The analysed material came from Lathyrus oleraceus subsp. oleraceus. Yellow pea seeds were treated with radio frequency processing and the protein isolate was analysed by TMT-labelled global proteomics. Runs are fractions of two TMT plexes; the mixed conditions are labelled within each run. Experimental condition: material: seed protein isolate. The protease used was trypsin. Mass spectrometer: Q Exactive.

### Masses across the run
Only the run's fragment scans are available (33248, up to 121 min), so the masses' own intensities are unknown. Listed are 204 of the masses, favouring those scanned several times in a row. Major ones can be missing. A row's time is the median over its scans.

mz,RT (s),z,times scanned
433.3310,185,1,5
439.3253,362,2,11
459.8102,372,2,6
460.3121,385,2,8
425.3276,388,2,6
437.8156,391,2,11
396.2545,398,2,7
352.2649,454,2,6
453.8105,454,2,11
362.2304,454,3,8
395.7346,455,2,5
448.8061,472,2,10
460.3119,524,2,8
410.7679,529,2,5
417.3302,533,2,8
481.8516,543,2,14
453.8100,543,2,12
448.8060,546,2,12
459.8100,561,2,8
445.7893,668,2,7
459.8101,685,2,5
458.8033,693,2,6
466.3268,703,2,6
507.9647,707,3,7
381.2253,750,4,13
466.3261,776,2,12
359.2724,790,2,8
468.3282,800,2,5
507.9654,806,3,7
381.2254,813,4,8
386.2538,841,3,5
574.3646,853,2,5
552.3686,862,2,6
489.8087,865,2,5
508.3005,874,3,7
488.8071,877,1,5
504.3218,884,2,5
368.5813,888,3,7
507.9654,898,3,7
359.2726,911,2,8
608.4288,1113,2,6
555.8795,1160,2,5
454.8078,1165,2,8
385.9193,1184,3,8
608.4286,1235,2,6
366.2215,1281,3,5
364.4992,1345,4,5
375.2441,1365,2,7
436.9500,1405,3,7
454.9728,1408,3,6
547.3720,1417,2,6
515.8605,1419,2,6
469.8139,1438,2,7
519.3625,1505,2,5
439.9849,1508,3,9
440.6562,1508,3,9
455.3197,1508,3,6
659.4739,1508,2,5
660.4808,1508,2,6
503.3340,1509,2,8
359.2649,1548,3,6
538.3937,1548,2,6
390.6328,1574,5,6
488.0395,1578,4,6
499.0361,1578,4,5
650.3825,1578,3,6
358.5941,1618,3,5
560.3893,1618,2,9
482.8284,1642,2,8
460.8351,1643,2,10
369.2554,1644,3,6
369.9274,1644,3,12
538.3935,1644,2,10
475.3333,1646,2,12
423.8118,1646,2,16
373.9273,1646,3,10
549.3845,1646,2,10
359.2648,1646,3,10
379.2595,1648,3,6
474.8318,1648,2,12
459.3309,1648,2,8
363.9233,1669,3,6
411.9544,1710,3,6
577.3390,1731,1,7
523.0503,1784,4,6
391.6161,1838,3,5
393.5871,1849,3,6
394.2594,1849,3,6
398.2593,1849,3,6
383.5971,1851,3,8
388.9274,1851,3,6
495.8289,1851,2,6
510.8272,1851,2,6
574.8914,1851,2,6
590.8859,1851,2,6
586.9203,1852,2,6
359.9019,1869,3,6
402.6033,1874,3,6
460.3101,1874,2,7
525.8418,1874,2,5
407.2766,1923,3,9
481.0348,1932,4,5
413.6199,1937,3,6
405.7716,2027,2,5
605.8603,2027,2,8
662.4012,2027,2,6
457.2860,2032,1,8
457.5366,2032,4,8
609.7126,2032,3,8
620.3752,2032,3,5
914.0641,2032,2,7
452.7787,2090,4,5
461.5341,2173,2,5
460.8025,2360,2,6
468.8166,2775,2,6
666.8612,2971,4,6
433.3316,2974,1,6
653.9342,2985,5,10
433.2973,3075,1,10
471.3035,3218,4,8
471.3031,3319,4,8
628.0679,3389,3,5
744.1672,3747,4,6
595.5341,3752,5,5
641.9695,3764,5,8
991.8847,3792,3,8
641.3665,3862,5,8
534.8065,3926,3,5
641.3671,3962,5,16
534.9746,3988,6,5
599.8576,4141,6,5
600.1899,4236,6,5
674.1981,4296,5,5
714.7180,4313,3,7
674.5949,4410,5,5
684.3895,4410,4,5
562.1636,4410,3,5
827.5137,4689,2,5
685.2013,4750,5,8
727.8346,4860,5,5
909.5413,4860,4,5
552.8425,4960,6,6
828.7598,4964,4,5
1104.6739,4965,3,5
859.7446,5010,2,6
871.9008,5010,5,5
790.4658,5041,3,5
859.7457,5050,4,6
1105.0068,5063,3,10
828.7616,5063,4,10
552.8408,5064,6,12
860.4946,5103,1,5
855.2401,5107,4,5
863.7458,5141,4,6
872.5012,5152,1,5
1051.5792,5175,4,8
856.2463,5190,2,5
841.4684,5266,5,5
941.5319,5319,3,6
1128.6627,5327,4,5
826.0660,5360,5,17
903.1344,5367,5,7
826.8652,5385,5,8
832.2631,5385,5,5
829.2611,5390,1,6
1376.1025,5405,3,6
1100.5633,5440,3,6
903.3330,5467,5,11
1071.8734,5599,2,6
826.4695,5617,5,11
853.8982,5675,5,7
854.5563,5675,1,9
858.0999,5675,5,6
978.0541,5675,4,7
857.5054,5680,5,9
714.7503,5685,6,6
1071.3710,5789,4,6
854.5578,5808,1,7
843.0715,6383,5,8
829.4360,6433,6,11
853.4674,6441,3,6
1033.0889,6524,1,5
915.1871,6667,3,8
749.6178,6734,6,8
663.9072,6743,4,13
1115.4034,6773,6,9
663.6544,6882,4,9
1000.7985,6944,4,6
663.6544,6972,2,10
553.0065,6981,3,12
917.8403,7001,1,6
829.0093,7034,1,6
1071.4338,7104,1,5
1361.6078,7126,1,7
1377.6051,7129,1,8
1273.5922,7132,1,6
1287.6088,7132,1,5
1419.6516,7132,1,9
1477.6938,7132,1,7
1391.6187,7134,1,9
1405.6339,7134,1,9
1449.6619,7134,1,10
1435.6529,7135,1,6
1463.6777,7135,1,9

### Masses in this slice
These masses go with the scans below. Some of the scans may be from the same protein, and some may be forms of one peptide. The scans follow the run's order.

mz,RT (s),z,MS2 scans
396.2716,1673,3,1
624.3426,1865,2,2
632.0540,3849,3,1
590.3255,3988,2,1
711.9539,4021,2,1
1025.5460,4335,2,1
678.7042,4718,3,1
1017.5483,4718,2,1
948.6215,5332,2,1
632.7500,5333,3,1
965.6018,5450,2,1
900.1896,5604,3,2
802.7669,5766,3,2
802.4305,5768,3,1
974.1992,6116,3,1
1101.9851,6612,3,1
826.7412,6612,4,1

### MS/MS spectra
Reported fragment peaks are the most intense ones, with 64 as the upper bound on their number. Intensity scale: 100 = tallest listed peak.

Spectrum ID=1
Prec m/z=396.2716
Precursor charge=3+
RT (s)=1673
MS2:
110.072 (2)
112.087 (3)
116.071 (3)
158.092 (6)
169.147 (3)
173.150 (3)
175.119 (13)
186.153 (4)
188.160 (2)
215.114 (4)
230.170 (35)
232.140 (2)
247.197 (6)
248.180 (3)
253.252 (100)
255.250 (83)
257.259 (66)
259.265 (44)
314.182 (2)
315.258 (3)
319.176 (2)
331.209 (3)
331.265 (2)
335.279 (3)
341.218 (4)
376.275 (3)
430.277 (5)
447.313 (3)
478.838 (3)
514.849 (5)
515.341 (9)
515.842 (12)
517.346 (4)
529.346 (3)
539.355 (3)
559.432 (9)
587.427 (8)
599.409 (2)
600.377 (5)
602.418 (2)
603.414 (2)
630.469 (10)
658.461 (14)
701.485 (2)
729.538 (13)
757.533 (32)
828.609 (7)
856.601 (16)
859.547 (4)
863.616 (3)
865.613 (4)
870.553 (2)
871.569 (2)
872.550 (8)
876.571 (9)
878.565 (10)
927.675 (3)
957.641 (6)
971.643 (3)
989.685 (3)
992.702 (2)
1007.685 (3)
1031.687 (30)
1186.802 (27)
Peak annotations: [(175.119, "y1 +R"), (232.140, "y2 +G"), (331.209, "y3 +V"), (430.277, "y4 +V"), (529.346, "y5 +V"), (600.377, "y6 +A"), (587.427, "b1 +(tmt)-K(tmt)"), (658.461, "b2 +A"), (757.533, "b3 +V"), (856.601, "b4 +V"), (158.092, "y1-NH3"), (215.114, "y2-NH3"), (314.182, "y3-NH3"), (559.432, "a1"), (630.469, "a2"), (729.538, "a3"), (828.609, "a4"), (1186.802, "prec"), (112.087, "imm R-NH3"), (230.170, "intact tag")]
First choice: (tmt)-K(tmt)AVVVGR - 99%
Source protein: 5,10-methylenetetrahydrofolate dehydrogenase-5,10-methenyltetrahydrofolate cyclohydrolase (Q9ZTV0)

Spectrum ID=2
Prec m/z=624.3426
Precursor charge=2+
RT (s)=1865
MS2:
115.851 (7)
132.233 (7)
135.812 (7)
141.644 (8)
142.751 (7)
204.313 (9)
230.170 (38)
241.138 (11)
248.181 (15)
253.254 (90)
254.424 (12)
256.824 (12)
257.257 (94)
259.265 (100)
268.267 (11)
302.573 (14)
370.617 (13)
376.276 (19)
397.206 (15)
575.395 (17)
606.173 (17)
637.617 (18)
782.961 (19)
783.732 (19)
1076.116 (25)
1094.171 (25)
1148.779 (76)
Peak annotations: no assignments
First choice: not identified

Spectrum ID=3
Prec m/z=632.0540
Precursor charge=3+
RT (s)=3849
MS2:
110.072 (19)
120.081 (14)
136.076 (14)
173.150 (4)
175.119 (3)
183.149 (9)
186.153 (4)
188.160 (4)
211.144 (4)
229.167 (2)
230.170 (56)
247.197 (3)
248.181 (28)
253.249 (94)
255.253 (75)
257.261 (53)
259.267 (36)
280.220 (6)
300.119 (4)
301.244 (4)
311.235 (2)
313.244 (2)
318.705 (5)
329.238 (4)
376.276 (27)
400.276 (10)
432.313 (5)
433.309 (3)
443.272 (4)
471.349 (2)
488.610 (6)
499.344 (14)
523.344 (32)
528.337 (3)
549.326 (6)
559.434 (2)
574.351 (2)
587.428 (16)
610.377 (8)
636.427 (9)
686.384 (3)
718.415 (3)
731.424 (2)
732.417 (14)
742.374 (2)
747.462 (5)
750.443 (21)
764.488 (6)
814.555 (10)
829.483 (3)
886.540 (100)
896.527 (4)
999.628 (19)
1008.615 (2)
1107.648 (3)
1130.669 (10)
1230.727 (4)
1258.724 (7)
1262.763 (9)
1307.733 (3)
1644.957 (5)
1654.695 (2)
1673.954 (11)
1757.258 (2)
Peak annotations: [(376.276, "y1 +K(tmt)"), (523.344, "y2 +F"), (636.427, "y3 +I"), (764.488, "y4 +Q"), (1008.615, "y6 +LM"), (1307.733, "y9 +PSD"), (587.428, "b1 +(tmt)-K(tmt)"), (886.540, "b4 +PSD"), (999.628, "b5 +L"), (1130.669, "b6 +M"), (1258.724, "b7 +Q"), (747.462, "y4-NH3"), (559.434, "a1"), (1230.727, "a7"), (300.119, "internal-PSD"), (120.081, "imm F"), (230.170, "intact tag")]
First choice: (tmt)-K(tmt)PSDLMQIFK(tmt) - 99%
Source protein: Sorting nexin-1 (KIW84_062255, A0A9D4W5B3)

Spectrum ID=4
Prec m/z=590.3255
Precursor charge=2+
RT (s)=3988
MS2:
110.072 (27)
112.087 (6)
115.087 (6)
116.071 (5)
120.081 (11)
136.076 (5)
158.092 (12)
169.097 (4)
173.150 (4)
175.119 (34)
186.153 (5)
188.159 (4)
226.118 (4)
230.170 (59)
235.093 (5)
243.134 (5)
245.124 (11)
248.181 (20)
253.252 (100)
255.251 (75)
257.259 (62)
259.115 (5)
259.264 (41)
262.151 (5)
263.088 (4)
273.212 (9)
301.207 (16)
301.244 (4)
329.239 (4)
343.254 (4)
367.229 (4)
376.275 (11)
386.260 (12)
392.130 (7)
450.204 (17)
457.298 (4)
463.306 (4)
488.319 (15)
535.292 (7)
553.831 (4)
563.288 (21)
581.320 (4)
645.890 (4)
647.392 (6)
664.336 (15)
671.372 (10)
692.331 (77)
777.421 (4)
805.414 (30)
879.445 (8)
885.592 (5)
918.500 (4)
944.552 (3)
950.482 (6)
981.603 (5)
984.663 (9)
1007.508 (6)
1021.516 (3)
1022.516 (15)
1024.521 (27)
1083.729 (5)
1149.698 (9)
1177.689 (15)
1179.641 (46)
Peak annotations: [(175.119, "y1 +R"), (262.151, "y2 +S"), (488.319, "y4 +LL"), (879.445, "y7 +C[+45.9877]LE"), (301.207, "b1 +[+229.1629]-A"), (450.204, "b2 +C[+45.9877]"), (563.288, "b3 +L"), (692.331, "b4 +E"), (805.414, "b5 +L"), (918.500, "b6 +L"), (158.092, "y1-NH3"), (245.124, "y2-NH3"), (273.212, "a1"), (535.292, "a3"), (664.336, "a4"), (777.421, "a5"), (581.320, "prec-H2O(2+)"), (1179.641, "prec"), (392.130, "internal-C[+45.9877]LE"), (112.087, "imm R-NH3"), (230.170, "intact tag")]
First choice: [+229.1629]-AC[+45.9877]LELLSR - 90%
Source protein: 5,10-methylenetetrahydrofolate dehydrogenase-5,10-methenyltetrahydrofolate cyclohydrolase (Q9ZTV0)

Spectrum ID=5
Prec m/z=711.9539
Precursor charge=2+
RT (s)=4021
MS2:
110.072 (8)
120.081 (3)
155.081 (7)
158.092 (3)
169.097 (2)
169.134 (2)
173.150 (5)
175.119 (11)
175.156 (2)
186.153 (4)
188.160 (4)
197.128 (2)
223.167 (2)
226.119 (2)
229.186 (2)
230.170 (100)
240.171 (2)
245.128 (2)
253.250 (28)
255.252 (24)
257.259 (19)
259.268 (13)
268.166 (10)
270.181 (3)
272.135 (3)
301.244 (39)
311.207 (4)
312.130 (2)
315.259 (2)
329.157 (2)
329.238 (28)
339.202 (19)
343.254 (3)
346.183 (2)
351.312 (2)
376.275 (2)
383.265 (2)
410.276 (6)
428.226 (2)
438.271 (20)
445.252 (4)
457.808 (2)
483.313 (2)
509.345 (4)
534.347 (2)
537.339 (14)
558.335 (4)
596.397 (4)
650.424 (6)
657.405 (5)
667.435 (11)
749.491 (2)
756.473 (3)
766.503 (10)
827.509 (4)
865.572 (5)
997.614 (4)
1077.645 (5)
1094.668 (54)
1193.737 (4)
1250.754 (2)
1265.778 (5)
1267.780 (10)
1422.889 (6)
Peak annotations: [(175.119, "y1 +R"), (346.183, "y3 +GN"), (445.252, "y4 +V"), (558.335, "y5 +I"), (657.405, "y6 +V"), (756.473, "y7 +V"), (827.509, "y8 +A"), (997.614, "y10 +GL"), (1094.668, "y11 +P"), (329.238, "b1 +(tmt)-V"), (483.313, "b3 +PG"), (596.397, "b4 +L"), (667.435, "b5 +A"), (766.503, "b6 +V"), (865.572, "b7 +V"), (158.092, "y1-NH3"), (272.135, "y2-NH3"), (329.157, "y3-NH3"), (428.226, "y4-NH3"), (1077.645, "y11-NH3"), (301.244, "a1"), (268.166, "internal-PGL"), (270.181, "internal-AVV"), (339.202, "internal-PGLA"), (383.265, "internal-LAVV"), (438.271, "internal-PGLAV"), (537.339, "internal-PGLAVV"), (230.170, "intact tag")]
First choice: (tmt)-VPGLAVVIVGNR - 99%
Source protein: 5,10-methylenetetrahydrofolate dehydrogenase-5,10-methenyltetrahydrofolate cyclohydrolase (Q9ZTV0)

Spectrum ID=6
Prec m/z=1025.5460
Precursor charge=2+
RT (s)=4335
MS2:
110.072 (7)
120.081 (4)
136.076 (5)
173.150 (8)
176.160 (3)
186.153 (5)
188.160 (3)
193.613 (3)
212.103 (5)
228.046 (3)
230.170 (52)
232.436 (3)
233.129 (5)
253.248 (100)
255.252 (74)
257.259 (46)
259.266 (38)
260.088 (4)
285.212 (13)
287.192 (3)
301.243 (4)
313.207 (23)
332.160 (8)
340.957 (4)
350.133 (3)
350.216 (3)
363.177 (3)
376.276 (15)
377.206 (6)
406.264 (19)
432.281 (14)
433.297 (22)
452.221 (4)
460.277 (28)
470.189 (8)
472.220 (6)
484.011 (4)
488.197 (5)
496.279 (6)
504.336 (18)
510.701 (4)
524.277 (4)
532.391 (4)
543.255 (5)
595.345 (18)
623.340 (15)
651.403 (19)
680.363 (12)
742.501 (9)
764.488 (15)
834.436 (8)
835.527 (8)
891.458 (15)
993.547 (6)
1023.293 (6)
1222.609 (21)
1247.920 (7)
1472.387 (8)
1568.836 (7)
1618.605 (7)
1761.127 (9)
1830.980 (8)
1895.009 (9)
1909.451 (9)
Peak annotations: [(376.276, "y1 +K(tmt)"), (433.297, "y2 +G"), (504.336, "y3 +A"), (651.403, "y4 +F"), (764.488, "y5 +L"), (835.527, "y6 +A"), (377.206, "b1 +(tmt)-M(ox)"), (524.277, "b2 +F"), (460.277, "b2-CH4SO"), (623.340, "b3-CH4SO"), (680.363, "b4-CH4SO"), (834.436, "b6-CH4SO"), (891.458, "b7-CH4SO"), (1222.609, "b10-CH4SO"), (496.279, "a2"), (993.547, "prec-CH4SO(2+)"), (120.081, "imm F"), (136.076, "imm Y"), (230.170, "intact tag")]
First choice: (tmt)-M(ox)FYGPGGPYALFAGK(tmt) - 90%
Source protein: Membrane steroid-binding protein 1 (KIW84_065398, A0A9D4WCW2)

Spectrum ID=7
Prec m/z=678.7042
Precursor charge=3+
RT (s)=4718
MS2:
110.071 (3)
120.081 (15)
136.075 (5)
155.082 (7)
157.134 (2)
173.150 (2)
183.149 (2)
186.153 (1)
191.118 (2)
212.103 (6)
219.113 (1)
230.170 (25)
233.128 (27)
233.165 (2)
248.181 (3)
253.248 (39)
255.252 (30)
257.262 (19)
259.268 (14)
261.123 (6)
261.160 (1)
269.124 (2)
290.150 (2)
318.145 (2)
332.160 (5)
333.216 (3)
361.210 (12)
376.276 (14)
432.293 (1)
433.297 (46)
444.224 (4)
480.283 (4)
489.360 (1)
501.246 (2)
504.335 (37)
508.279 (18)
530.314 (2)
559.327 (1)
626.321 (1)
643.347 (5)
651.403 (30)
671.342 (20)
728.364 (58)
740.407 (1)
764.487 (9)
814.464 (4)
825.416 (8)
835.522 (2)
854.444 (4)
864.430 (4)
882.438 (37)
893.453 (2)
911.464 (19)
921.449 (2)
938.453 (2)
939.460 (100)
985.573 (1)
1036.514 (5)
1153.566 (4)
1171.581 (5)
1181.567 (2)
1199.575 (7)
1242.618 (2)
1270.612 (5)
Relative to scan 6, this peptide measures about 15.99 Da lighter. Shared peaks include that scan's y1, y2, y3, y4, y5 and y6. Shifted by that mass: that scan's b1 to 361.210, b2 to 508.279.
Peak annotations: [(376.276, "y1 +K(tmt)"), (433.297, "y2 +G"), (504.335, "y3 +A"), (651.403, "y4 +F"), (764.487, "y5 +L"), (835.522, "y6 +A"), (361.210, "b1 +(tmt)-M"), (508.279, "b2 +F"), (671.342, "b3 +Y"), (728.364, "b4 +G"), (825.416, "b5 +P"), (882.438, "b6 +G"), (939.460, "b7 +G"), (1036.514, "b8 +P"), (1199.575, "b9 +Y"), (1270.612, "b10 +A"), (864.430, "b6-H2O"), (921.449, "b7-H2O"), (1181.567, "b9-H2O"), (333.216, "a1"), (480.283, "a2"), (643.347, "a3"), (854.444, "a6"), (911.464, "a7"), (1171.581, "a9"), (1242.618, "a10"), (155.082, "internal-GP"), (191.118, "internal-FA-CO"), (212.103, "internal-GPG"), (219.113, "internal-FA"), (233.128, "internal-PY-CO"), (233.165, "internal-LF-CO"), (261.123, "internal-PY"), (261.160, "internal-LF"), (269.124, "internal-GPGG"), (318.145, "internal-YGP"), (332.160, "internal-PYA"), (120.081, "imm F"), (136.075, "imm Y"), (230.170, "intact tag")]
First choice: (tmt)-MFYGPGGPYALFAGK(tmt) - 99%
Source protein: Membrane steroid-binding protein 1 (KIW84_065398, A0A9D4WCW2)

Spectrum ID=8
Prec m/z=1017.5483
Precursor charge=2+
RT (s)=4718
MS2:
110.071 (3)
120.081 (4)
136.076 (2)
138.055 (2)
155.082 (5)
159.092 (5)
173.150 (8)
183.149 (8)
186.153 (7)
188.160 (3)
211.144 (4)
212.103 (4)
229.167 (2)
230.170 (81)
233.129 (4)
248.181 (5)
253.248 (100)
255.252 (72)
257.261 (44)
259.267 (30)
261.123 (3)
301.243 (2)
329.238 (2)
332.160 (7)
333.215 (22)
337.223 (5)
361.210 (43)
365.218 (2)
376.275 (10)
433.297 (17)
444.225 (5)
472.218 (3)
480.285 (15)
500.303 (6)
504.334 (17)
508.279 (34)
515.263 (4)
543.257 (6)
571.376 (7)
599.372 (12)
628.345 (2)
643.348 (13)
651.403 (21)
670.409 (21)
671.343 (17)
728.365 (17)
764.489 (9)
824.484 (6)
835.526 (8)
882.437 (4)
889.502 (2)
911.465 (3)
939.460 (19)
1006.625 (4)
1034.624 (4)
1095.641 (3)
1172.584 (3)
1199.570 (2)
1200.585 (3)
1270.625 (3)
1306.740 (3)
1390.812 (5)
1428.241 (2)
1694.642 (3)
Same neutral mass as scan 7, in a different charge state and at about the same time. The peaks in common include that scan's b7, b9, y1, y2, y3, y4, y5 and y6.
Peak annotations: [(376.275, "y1 +K(tmt)"), (433.297, "y2 +G"), (504.334, "y3 +A"), (651.403, "y4 +F"), (764.489, "y5 +L"), (835.526, "y6 +A"), (1095.641, "y8 +PY"), (1306.740, "y11 +PGG"), (361.210, "b1 +(tmt)-M"), (508.279, "b2 +F"), (671.343, "b3 +Y"), (728.365, "b4 +G"), (882.437, "b6 +PG"), (939.460, "b7 +G"), (1199.570, "b9 +PY"), (333.215, "a1"), (480.285, "a2"), (643.348, "a3"), (911.465, "a7"), (212.103, "internal-GPG"), (332.160, "internal-PYA"), (472.218, "internal-PGGPY"), (543.257, "internal-PGGPYA"), (120.081, "imm F"), (136.076, "imm Y"), (230.170, "intact tag")]
First choice: (tmt)-MFYGPGGPYALFAGK(tmt) - 99%
Source protein: Membrane steroid-binding protein 1 (KIW84_065398, A0A9D4WCW2)

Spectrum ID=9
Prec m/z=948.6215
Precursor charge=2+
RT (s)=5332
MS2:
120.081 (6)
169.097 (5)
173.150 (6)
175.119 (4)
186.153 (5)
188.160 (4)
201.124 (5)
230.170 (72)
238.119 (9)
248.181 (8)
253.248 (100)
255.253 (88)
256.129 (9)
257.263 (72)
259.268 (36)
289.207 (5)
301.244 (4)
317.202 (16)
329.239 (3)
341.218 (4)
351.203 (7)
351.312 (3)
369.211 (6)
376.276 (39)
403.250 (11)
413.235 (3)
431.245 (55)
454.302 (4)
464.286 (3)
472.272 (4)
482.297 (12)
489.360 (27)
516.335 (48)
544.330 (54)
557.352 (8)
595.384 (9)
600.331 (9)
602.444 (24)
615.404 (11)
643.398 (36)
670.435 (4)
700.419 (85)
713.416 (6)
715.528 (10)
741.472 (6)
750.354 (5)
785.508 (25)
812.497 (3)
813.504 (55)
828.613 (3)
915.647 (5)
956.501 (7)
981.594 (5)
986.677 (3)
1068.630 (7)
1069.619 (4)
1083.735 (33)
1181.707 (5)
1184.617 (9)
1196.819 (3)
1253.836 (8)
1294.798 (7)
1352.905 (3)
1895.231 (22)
Peak annotations: [(376.276, "y1 +K(tmt)"), (489.360, "y2 +L"), (602.444, "y3 +L"), (715.528, "y4 +L"), (828.613, "y5 +L"), (915.647, "y6 +S"), (986.677, "y7 +A"), (1083.735, "y8 +P"), (1196.819, "y9 +L"), (1253.836, "y10 +G"), (1352.905, "y11 +V"), (317.202, "b1 +(tmt)-S"), (431.245, "b2 +N"), (544.330, "b3 +I"), (643.398, "b4 +V"), (700.419, "b5 +G"), (813.504, "b6 +L"), (981.594, "b8 +PA"), (1068.630, "b9 +S"), (1181.707, "b10 +L"), (1294.798, "b11 +L"), (413.235, "b2-H2O"), (289.207, "a1"), (403.250, "a2"), (516.335, "a3"), (615.404, "a4"), (785.508, "a6"), (169.097, "internal-PA"), (201.124, "internal-SL"), (238.119, "internal-PAS-H2O"), (256.129, "internal-PAS"), (369.211, "internal-LPAS"), (482.297, "internal-PASLL"), (595.384, "internal-PASLLL"), (230.170, "intact tag")]
First choice: (tmt)-SNIVGLPASLLLLK(tmt) - 99%
Source protein: 5,10-methylenetetrahydrofolate dehydrogenase-5,10-methenyltetrahydrofolate cyclohydrolase (Q9ZTV0)

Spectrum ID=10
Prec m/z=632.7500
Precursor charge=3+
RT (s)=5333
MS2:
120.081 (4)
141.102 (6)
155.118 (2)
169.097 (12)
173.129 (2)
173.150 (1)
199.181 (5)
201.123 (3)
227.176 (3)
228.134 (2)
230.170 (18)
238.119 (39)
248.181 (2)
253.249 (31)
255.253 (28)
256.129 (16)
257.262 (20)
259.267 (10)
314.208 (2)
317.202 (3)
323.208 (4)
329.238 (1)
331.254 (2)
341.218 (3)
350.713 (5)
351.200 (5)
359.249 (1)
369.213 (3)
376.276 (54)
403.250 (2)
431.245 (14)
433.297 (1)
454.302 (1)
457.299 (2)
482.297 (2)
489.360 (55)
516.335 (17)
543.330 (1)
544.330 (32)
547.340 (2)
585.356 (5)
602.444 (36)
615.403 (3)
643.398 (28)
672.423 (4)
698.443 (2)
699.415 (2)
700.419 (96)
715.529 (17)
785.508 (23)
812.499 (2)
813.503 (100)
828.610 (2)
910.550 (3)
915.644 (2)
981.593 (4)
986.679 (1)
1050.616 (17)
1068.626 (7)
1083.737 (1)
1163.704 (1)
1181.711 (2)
Same neutral mass as scan 9, at another charge and at about the same time. Recurring here: that scan's y1, y2, y3, y4, y5, y6, y7 and y8.
Peak annotations: [(376.276, "y1 +K(tmt)"), (489.360, "y2 +L"), (602.444, "y3 +L"), (715.529, "y4 +L"), (828.610, "y5 +L"), (915.644, "y6 +S"), (986.679, "y7 +A"), (1083.737, "y8 +P"), (317.202, "b1 +(tmt)-S"), (431.245, "b2 +N"), (544.330, "b3 +I"), (643.398, "b4 +V"), (700.419, "b5 +G"), (813.503, "b6 +L"), (910.550, "b7 +P"), (981.593, "b8 +A"), (1068.626, "b9 +S"), (1181.711, "b10 +L"), (359.249, "y1-NH3"), (1050.616, "b9-H2O"), (1163.704, "b10-H2O"), (403.250, "a2"), (516.335, "a3"), (615.403, "a4"), (672.423, "a5"), (785.508, "a6"), (141.102, "internal-PA-CO"), (169.097, "internal-PA"), (173.129, "internal-SL-CO"), (199.181, "internal-LL-CO"), (201.123, "internal-SL"), (227.176, "internal-LL"), (228.134, "internal-NI"), (238.119, "internal-PAS-H2O"), (256.129, "internal-PAS"), (314.208, "internal-SLL"), (369.213, "internal-LPAS"), (482.297, "internal-PASLL"), (230.170, "intact tag")]
First choice: (tmt)-SNIVGLPASLLLLK(tmt) - 99%
Source protein: 5,10-methylenetetrahydrofolate dehydrogenase-5,10-methenyltetrahydrofolate cyclohydrolase (Q9ZTV0)

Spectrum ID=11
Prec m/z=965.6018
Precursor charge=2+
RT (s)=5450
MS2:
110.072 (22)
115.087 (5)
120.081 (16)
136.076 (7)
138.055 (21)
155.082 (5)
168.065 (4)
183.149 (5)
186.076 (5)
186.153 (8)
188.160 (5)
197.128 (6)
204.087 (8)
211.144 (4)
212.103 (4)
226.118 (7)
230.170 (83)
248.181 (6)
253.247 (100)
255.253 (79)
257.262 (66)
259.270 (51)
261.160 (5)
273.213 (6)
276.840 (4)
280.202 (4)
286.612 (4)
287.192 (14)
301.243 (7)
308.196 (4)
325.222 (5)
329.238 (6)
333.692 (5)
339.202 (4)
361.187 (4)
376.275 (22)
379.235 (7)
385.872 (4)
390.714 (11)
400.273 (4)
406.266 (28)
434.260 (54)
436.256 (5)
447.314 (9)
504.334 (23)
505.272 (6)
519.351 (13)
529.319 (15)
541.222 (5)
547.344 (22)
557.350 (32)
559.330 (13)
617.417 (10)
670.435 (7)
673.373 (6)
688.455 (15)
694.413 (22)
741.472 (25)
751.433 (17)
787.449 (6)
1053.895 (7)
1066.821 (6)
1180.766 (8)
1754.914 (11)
Peak annotations: [(376.275, "y1 +K(tmt)"), (447.314, "y2 +A"), (504.334, "y3 +G"), (617.417, "y4 +I"), (688.455, "y5 +A"), (287.192, "b1 +(tmt)-G"), (434.260, "b2 +F"), (547.344, "b3 +I"), (694.413, "b4 +F"), (751.433, "b5 +G"), (406.266, "a2"), (519.351, "a3"), (308.196, "internal-PPI"), (379.235, "internal-PPIA"), (120.081, "imm F"), (230.170, "intact tag")]
First choice: (tmt)-GFIFGPPIALAIGAK(tmt) - 99%
Source protein: adenine phosphoribosyltransferase (KIW84_051367, A0A9D5ADT9)

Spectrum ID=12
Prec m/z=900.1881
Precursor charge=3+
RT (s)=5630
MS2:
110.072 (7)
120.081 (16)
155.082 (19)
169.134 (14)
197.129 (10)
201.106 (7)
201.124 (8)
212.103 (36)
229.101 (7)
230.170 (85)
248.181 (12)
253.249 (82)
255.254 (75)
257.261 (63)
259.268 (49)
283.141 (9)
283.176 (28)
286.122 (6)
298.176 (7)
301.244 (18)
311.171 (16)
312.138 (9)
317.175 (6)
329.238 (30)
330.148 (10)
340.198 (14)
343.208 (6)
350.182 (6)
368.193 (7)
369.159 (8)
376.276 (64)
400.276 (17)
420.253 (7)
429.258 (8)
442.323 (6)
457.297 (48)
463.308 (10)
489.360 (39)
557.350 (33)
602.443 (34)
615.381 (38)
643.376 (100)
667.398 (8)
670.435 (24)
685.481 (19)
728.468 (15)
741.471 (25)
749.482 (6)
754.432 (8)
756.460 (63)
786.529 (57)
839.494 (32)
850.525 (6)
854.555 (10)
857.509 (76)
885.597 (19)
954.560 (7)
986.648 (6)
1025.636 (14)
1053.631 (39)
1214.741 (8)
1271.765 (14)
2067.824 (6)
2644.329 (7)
Peak annotations: [(376.276, "y1 +K(tmt)"), (489.360, "y2 +L"), (602.443, "y3 +L"), (749.482, "y4 +M(ox)"), (850.525, "y5 +T"), (329.238, "b1 +(tmt)-V"), (400.276, "b2 +A"), (457.297, "b3 +G"), (643.376, "b4 +W"), (756.460, "b5 +I"), (857.509, "b6 +T"), (954.560, "b7 +P"), (1053.631, "b8 +V"), (685.481, "y4-CH4SO"), (786.529, "y5-CH4SO"), (885.597, "y6-CH4SO"), (986.648, "y7-CH4SO"), (1214.741, "y9-CH4SO"), (1271.765, "y10-CH4SO"), (839.494, "b6-H2O"), (301.244, "a1"), (615.381, "a4"), (728.468, "a5"), (1025.636, "a8"), (212.103, "internal-PGG"), (286.122, "internal-GPM"), (298.176, "internal-TPV"), (311.171, "internal-VPGG"), (312.138, "internal-PMT-H2O"), (330.148, "internal-PMT"), (368.193, "internal-PGGVG"), (230.170, "intact tag")]
First choice: (tmt)-VAGWITPVPGGVGPMTVTM(ox)LLK(tmt) - 98%
Source protein: 5,10-methylenetetrahydrofolate dehydrogenase-5,10-methenyltetrahydrofolate cyclohydrolase (Q9ZTV0)

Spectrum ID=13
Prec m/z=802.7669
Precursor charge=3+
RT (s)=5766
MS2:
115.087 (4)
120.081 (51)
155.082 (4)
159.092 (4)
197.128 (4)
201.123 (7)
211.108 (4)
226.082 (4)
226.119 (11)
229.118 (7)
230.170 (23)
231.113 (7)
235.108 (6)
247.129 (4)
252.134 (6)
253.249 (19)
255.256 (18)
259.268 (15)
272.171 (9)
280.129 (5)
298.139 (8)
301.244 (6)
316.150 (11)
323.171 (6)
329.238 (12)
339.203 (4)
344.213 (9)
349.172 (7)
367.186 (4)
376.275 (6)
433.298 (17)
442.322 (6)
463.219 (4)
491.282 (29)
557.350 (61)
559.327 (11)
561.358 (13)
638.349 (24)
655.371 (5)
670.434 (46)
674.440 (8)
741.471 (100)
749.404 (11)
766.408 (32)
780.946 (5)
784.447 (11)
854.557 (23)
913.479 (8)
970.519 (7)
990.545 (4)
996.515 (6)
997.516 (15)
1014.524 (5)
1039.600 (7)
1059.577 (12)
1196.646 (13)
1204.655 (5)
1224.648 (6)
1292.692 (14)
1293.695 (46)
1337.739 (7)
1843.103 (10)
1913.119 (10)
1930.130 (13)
Peak annotations: [(272.171, "y2 +PR"), (784.447, "y6"), (970.519, "y7 +W"), (1292.692, "y11"), (344.213, "b1 +(tmt)-N"), (491.282, "b2 +F"), (638.349, "b3 +F"), (766.408, "b4 +Q"), (913.479, "b5 +F"), (1014.524, "b6 +T"), (996.515, "b6-H2O"), (226.119, "internal-GPA"), (252.134, "internal-PGP"), (323.171, "internal-PGPA"), (120.081, "imm F"), (159.092, "imm W"), (230.170, "intact tag"), (997.516, "b6-H2O 13C"), (1293.695, "y11 13C")]
First choice: (tmt)-NFFQFTVPGPAWWQVVPR with an M+1 precursor - 99%
Source protein: Rieske domain-containing protein (KIW84_074573, A0A9D4VT61)

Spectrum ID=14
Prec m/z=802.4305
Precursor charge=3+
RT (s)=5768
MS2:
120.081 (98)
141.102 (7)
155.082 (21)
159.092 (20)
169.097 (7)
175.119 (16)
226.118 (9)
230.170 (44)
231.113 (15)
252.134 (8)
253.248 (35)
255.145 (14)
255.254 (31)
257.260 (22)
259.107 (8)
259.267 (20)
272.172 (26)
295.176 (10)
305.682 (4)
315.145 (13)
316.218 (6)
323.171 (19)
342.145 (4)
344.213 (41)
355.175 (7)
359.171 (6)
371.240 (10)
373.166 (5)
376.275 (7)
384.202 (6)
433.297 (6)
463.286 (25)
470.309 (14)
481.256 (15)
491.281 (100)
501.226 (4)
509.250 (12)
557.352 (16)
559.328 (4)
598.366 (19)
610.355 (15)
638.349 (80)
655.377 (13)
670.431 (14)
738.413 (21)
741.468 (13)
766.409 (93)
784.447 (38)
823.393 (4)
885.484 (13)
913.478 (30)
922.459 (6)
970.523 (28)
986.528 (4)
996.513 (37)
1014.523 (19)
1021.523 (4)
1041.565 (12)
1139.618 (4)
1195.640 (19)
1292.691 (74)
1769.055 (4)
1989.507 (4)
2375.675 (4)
Peak annotations: [(175.119, "y1 +R"), (272.172, "y2 +P"), (371.240, "y3 +V"), (470.309, "y4 +V"), (598.366, "y5 +Q"), (784.447, "y6 +W"), (970.523, "y7 +W"), (1041.565, "y8 +A"), (1195.640, "y10 +GP"), (1292.691, "y11 +P"), (344.213, "b1 +(tmt)-N"), (491.281, "b2 +F"), (638.349, "b3 +F"), (766.409, "b4 +Q"), (913.478, "b5 +F"), (1014.523, "b6 +T"), (255.145, "y2-NH3"), (996.513, "b6-H2O"), (316.218, "a1"), (463.286, "a2"), (610.355, "a3"), (738.413, "a4"), (885.484, "a5"), (986.528, "a6"), (141.102, "internal-PA-CO"), (155.082, "internal-PG"), (169.097, "internal-PA"), (226.118, "internal-GPA"), (252.134, "internal-PGP"), (315.145, "internal-WQ"), (323.171, "internal-PGPA"), (355.175, "internal-PAW"), (373.166, "internal-WW"), (501.226, "internal-WWQ"), (509.250, "internal-PGPAW"), (120.081, "imm F"), (159.092, "imm W"), (230.170, "intact tag")]
First choice: (tmt)-NFFQFTVPGPAWWQVVPR - 99%
Source protein: Rieske domain-containing protein (KIW84_074573, A0A9D4VT61)

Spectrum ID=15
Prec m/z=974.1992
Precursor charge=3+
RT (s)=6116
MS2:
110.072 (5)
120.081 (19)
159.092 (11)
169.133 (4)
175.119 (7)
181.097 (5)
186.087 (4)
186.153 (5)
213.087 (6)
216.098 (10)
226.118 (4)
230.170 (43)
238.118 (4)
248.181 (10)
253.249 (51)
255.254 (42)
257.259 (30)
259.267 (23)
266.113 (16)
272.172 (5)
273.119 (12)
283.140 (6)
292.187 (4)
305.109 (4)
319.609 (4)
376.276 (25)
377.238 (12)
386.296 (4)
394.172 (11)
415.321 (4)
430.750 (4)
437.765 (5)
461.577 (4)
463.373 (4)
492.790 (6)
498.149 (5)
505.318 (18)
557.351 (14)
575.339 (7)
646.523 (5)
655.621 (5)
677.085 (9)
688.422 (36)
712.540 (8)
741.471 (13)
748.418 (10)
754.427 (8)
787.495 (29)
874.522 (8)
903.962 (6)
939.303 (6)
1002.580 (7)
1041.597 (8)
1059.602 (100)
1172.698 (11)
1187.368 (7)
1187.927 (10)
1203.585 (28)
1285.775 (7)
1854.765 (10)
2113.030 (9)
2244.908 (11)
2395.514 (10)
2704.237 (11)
Peak annotations: [(376.276, "y1 +K(tmt)"), (505.318, "y2 +E"), (748.418, "y4 +GW"), (1203.585, "y8"), (377.238, "b1 +(tmt)-F"), (575.339, "b3 +PT"), (688.422, "b4 +L"), (787.495, "b5 +V"), (874.522, "b6 +S"), (1002.580, "b7 +Q"), (1059.602, "b8 +G"), (1285.775, "b10 +LL"), (1041.597, "b8-H2O"), (186.087, "internal-QG"), (213.087, "internal-PD"), (216.098, "internal-SQ"), (273.119, "internal-SQG"), (120.081, "imm F"), (159.092, "imm W"), (230.170, "intact tag")]
First choice: (tmt)-FPTLVSQGLLFVWPDENGWEK(tmt) - 99%
Source protein: Rieske domain-containing protein (KIW84_074573, A0A9D4VT61)

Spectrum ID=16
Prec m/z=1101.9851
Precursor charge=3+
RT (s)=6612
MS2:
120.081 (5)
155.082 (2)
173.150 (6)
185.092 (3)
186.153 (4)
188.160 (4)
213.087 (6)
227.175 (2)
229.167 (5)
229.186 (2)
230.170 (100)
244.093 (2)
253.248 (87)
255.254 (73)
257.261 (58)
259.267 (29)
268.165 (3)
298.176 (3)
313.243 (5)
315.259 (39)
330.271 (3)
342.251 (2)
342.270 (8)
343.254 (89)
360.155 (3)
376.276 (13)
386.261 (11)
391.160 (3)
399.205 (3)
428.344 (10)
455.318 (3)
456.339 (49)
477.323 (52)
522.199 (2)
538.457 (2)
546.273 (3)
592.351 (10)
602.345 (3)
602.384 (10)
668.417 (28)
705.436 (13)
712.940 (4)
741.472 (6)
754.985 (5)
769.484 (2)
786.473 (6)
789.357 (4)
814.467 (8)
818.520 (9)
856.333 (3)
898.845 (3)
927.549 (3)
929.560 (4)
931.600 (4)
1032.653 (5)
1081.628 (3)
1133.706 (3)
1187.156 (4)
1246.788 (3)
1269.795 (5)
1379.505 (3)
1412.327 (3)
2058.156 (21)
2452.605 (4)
Peak annotations: [(376.276, "y1 +K(tmt)"), (477.323, "y2 +T"), (592.351, "y3 +D"), (705.436, "y4 +L"), (818.520, "y5 +L"), (931.600, "y6 +L"), (1032.653, "y7 +T"), (1133.706, "y8 +T"), (1246.788, "y9 +I"), (343.254, "b1 +(tmt)-I"), (456.339, "b2 +I"), (668.417, "b4 +PD"), (1269.795, "b7 +FPK(tmt)"), (2058.156, "b14"), (1187.156, "b17(2+) +ITT"), (315.259, "a1"), (428.344, "a2"), (155.082, "internal-PG"), (185.092, "internal-PD-CO"), (213.087, "internal-PD"), (227.175, "internal-LL"), (244.093, "internal-QD"), (268.165, "internal-PGI"), (360.155, "internal-PDF"), (391.160, "internal-FQD"), (399.205, "internal-PGIM"), (455.318, "internal-PK(tmt)"), (522.199, "internal-MFQD"), (546.273, "internal-PGIMF"), (602.384, "internal-FPK(tmt)"), (814.467, "internal-PDFPK(tmt)"), (120.081, "imm F"), (230.170, "intact tag")]
First choice: (tmt)-IIPDFPK(tmt)PGIMFQDITTLLLDTK(tmt) - 99%
Source protein: adenine phosphoribosyltransferase (KIW84_051367, A0A9D5ADT9)

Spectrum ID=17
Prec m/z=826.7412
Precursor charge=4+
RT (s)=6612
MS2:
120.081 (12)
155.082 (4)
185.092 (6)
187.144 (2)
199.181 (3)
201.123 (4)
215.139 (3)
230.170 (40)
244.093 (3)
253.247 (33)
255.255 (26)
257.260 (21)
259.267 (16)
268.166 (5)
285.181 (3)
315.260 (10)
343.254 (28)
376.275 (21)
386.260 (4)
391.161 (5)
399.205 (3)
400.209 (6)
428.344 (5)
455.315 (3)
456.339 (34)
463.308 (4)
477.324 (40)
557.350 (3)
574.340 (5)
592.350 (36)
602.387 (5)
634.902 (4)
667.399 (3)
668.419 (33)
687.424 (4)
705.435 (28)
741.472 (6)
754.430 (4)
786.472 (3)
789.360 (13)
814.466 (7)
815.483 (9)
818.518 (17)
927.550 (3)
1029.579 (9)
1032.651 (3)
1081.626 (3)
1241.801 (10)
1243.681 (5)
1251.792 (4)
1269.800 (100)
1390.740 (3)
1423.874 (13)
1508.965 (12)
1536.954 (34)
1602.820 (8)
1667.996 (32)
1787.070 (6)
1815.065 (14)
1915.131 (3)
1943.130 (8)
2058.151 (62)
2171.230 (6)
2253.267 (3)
The same neutral mass as scan 16, at another charge and at about the same time. Recurring here: scan 16's b7, b14, y1, y2, y3, y4, y5 and y7.
Peak annotations: [(376.275, "y1 +K(tmt)"), (477.324, "y2 +T"), (592.350, "y3 +D"), (705.435, "y4 +L"), (818.518, "y5 +L"), (1032.651, "y7 +TL"), (343.254, "b1 +(tmt)-I"), (456.339, "b2 +I"), (668.419, "b4 +PD"), (815.483, "b5 +F"), (1269.800, "b7 +PK(tmt)"), (1423.874, "b9 +PG"), (1536.954, "b10 +I"), (1667.996, "b11 +M"), (1815.065, "b12 +F"), (1943.130, "b13 +Q"), (2058.151, "b14 +D"), (1029.579, "b14(2+)"), (2171.230, "b15 +I"), (574.340, "y3-H2O"), (687.424, "y4-H2O"), (1251.792, "b7-H2O"), (315.260, "a1"), (428.344, "a2"), (1241.801, "a7"), (1508.965, "a10"), (1787.070, "a12"), (1915.131, "a13"), (155.082, "internal-PG"), (187.144, "internal-IT-CO"), (215.139, "internal-IT"), (244.093, "internal-QD"), (268.166, "internal-PGI"), (391.161, "internal-FQD"), (399.205, "internal-PGIM"), (455.315, "internal-PK(tmt)"), (602.387, "internal-FPK(tmt)"), (814.466, "internal-PDFPK(tmt)"), (120.081, "imm F"), (230.170, "intact tag")]
First choice: (tmt)-IIPDFPK(tmt)PGIMFQDITTLLLDTK(tmt) - 99%
Source protein: adenine phosphoribosyltransferase (KIW84_051367, A0A9D5ADT9)

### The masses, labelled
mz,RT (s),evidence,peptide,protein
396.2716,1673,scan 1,(tmt)-K(tmt)AVVVGR,"5,10-methylenetetrahydrofolate dehydrogenase-5,10-methenyltetrahydrofolate cyclohydrolase (Q9ZTV0)"
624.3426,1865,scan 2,unassigned,-
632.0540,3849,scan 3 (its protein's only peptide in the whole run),(tmt)-K(tmt)PSDLMQIFK(tmt),Sorting nexin-1 (A0A9D4W5B3) (rests on one peptide)
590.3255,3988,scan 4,[+229.1629]-AC[+45.9877]LELLSR,"5,10-methylenetetrahydrofolate dehydrogenase-5,10-methenyltetrahydrofolate cyclohydrolase (Q9ZTV0)"
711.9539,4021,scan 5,(tmt)-VPGLAVVIVGNR,"5,10-methylenetetrahydrofolate dehydrogenase-5,10-methenyltetrahydrofolate cyclohydrolase (Q9ZTV0)"
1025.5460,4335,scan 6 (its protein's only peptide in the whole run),(tmt)-M(ox)FYGPGGPYALFAGK(tmt),Membrane steroid-binding protein 1 (A0A9D4WCW2) (rests on one peptide)
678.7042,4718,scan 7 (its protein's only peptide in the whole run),(tmt)-MFYGPGGPYALFAGK(tmt),Membrane steroid-binding protein 1 (A0A9D4WCW2) (rests on one peptide)
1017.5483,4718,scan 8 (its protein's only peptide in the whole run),(tmt)-MFYGPGGPYALFAGK(tmt),Membrane steroid-binding protein 1 (A0A9D4WCW2) (rests on one peptide)
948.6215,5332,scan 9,(tmt)-SNIVGLPASLLLLK(tmt),"5,10-methylenetetrahydrofolate dehydrogenase-5,10-methenyltetrahydrofolate cyclohydrolase (Q9ZTV0)"
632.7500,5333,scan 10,(tmt)-SNIVGLPASLLLLK(tmt),"5,10-methylenetetrahydrofolate dehydrogenase-5,10-methenyltetrahydrofolate cyclohydrolase (Q9ZTV0)"
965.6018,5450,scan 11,(tmt)-GFIFGPPIALAIGAK(tmt),adenine phosphoribosyltransferase (A0A9D5ADT9)
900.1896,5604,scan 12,(tmt)-VAGWITPVPGGVGPMTVTM(ox)LLK(tmt),"5,10-methylenetetrahydrofolate dehydrogenase-5,10-methenyltetrahydrofolate cyclohydrolase (Q9ZTV0)"
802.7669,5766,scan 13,(tmt)-NFFQFTVPGPAWWQVVPR with an M+1 precursor,Rieske domain-containing protein (A0A9D4VT61)
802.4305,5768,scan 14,(tmt)-NFFQFTVPGPAWWQVVPR,Rieske domain-containing protein (A0A9D4VT61)
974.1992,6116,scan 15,(tmt)-FPTLVSQGLLFVWPDENGWEK(tmt),Rieske domain-containing protein (A0A9D4VT61)
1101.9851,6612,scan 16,(tmt)-IIPDFPK(tmt)PGIMFQDITTLLLDTK(tmt),adenine phosphoribosyltransferase (A0A9D5ADT9)
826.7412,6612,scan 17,(tmt)-IIPDFPK(tmt)PGIMFQDITTLLLDTK(tmt),adenine phosphoribosyltransferase (A0A9D5ADT9)

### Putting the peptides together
- Scans 1, 4, 5, 9, 10 and 12: 5 peptides of 5,10-methylenetetrahydrofolate dehydrogenase-5,10-methenyltetrahydrofolate cyclohydrolase (Q9ZTV0). These scans cover residues 32-43, 146-153, 162-182 and 259-280 of its 294 residues.
- Scans 11, 16 and 17: 2 peptides of adenine phosphoribosyltransferase (KIW84_051367, A0A9D5ADT9). These scans cover residues 85-107 and 135-149 of its 264 residues.
- Scans 13, 14 and 15: 2 peptides of Rieske domain-containing protein (KIW84_074573, A0A9D4VT61). These scans cover residues 194-214 and 350-367 of its 538 residues.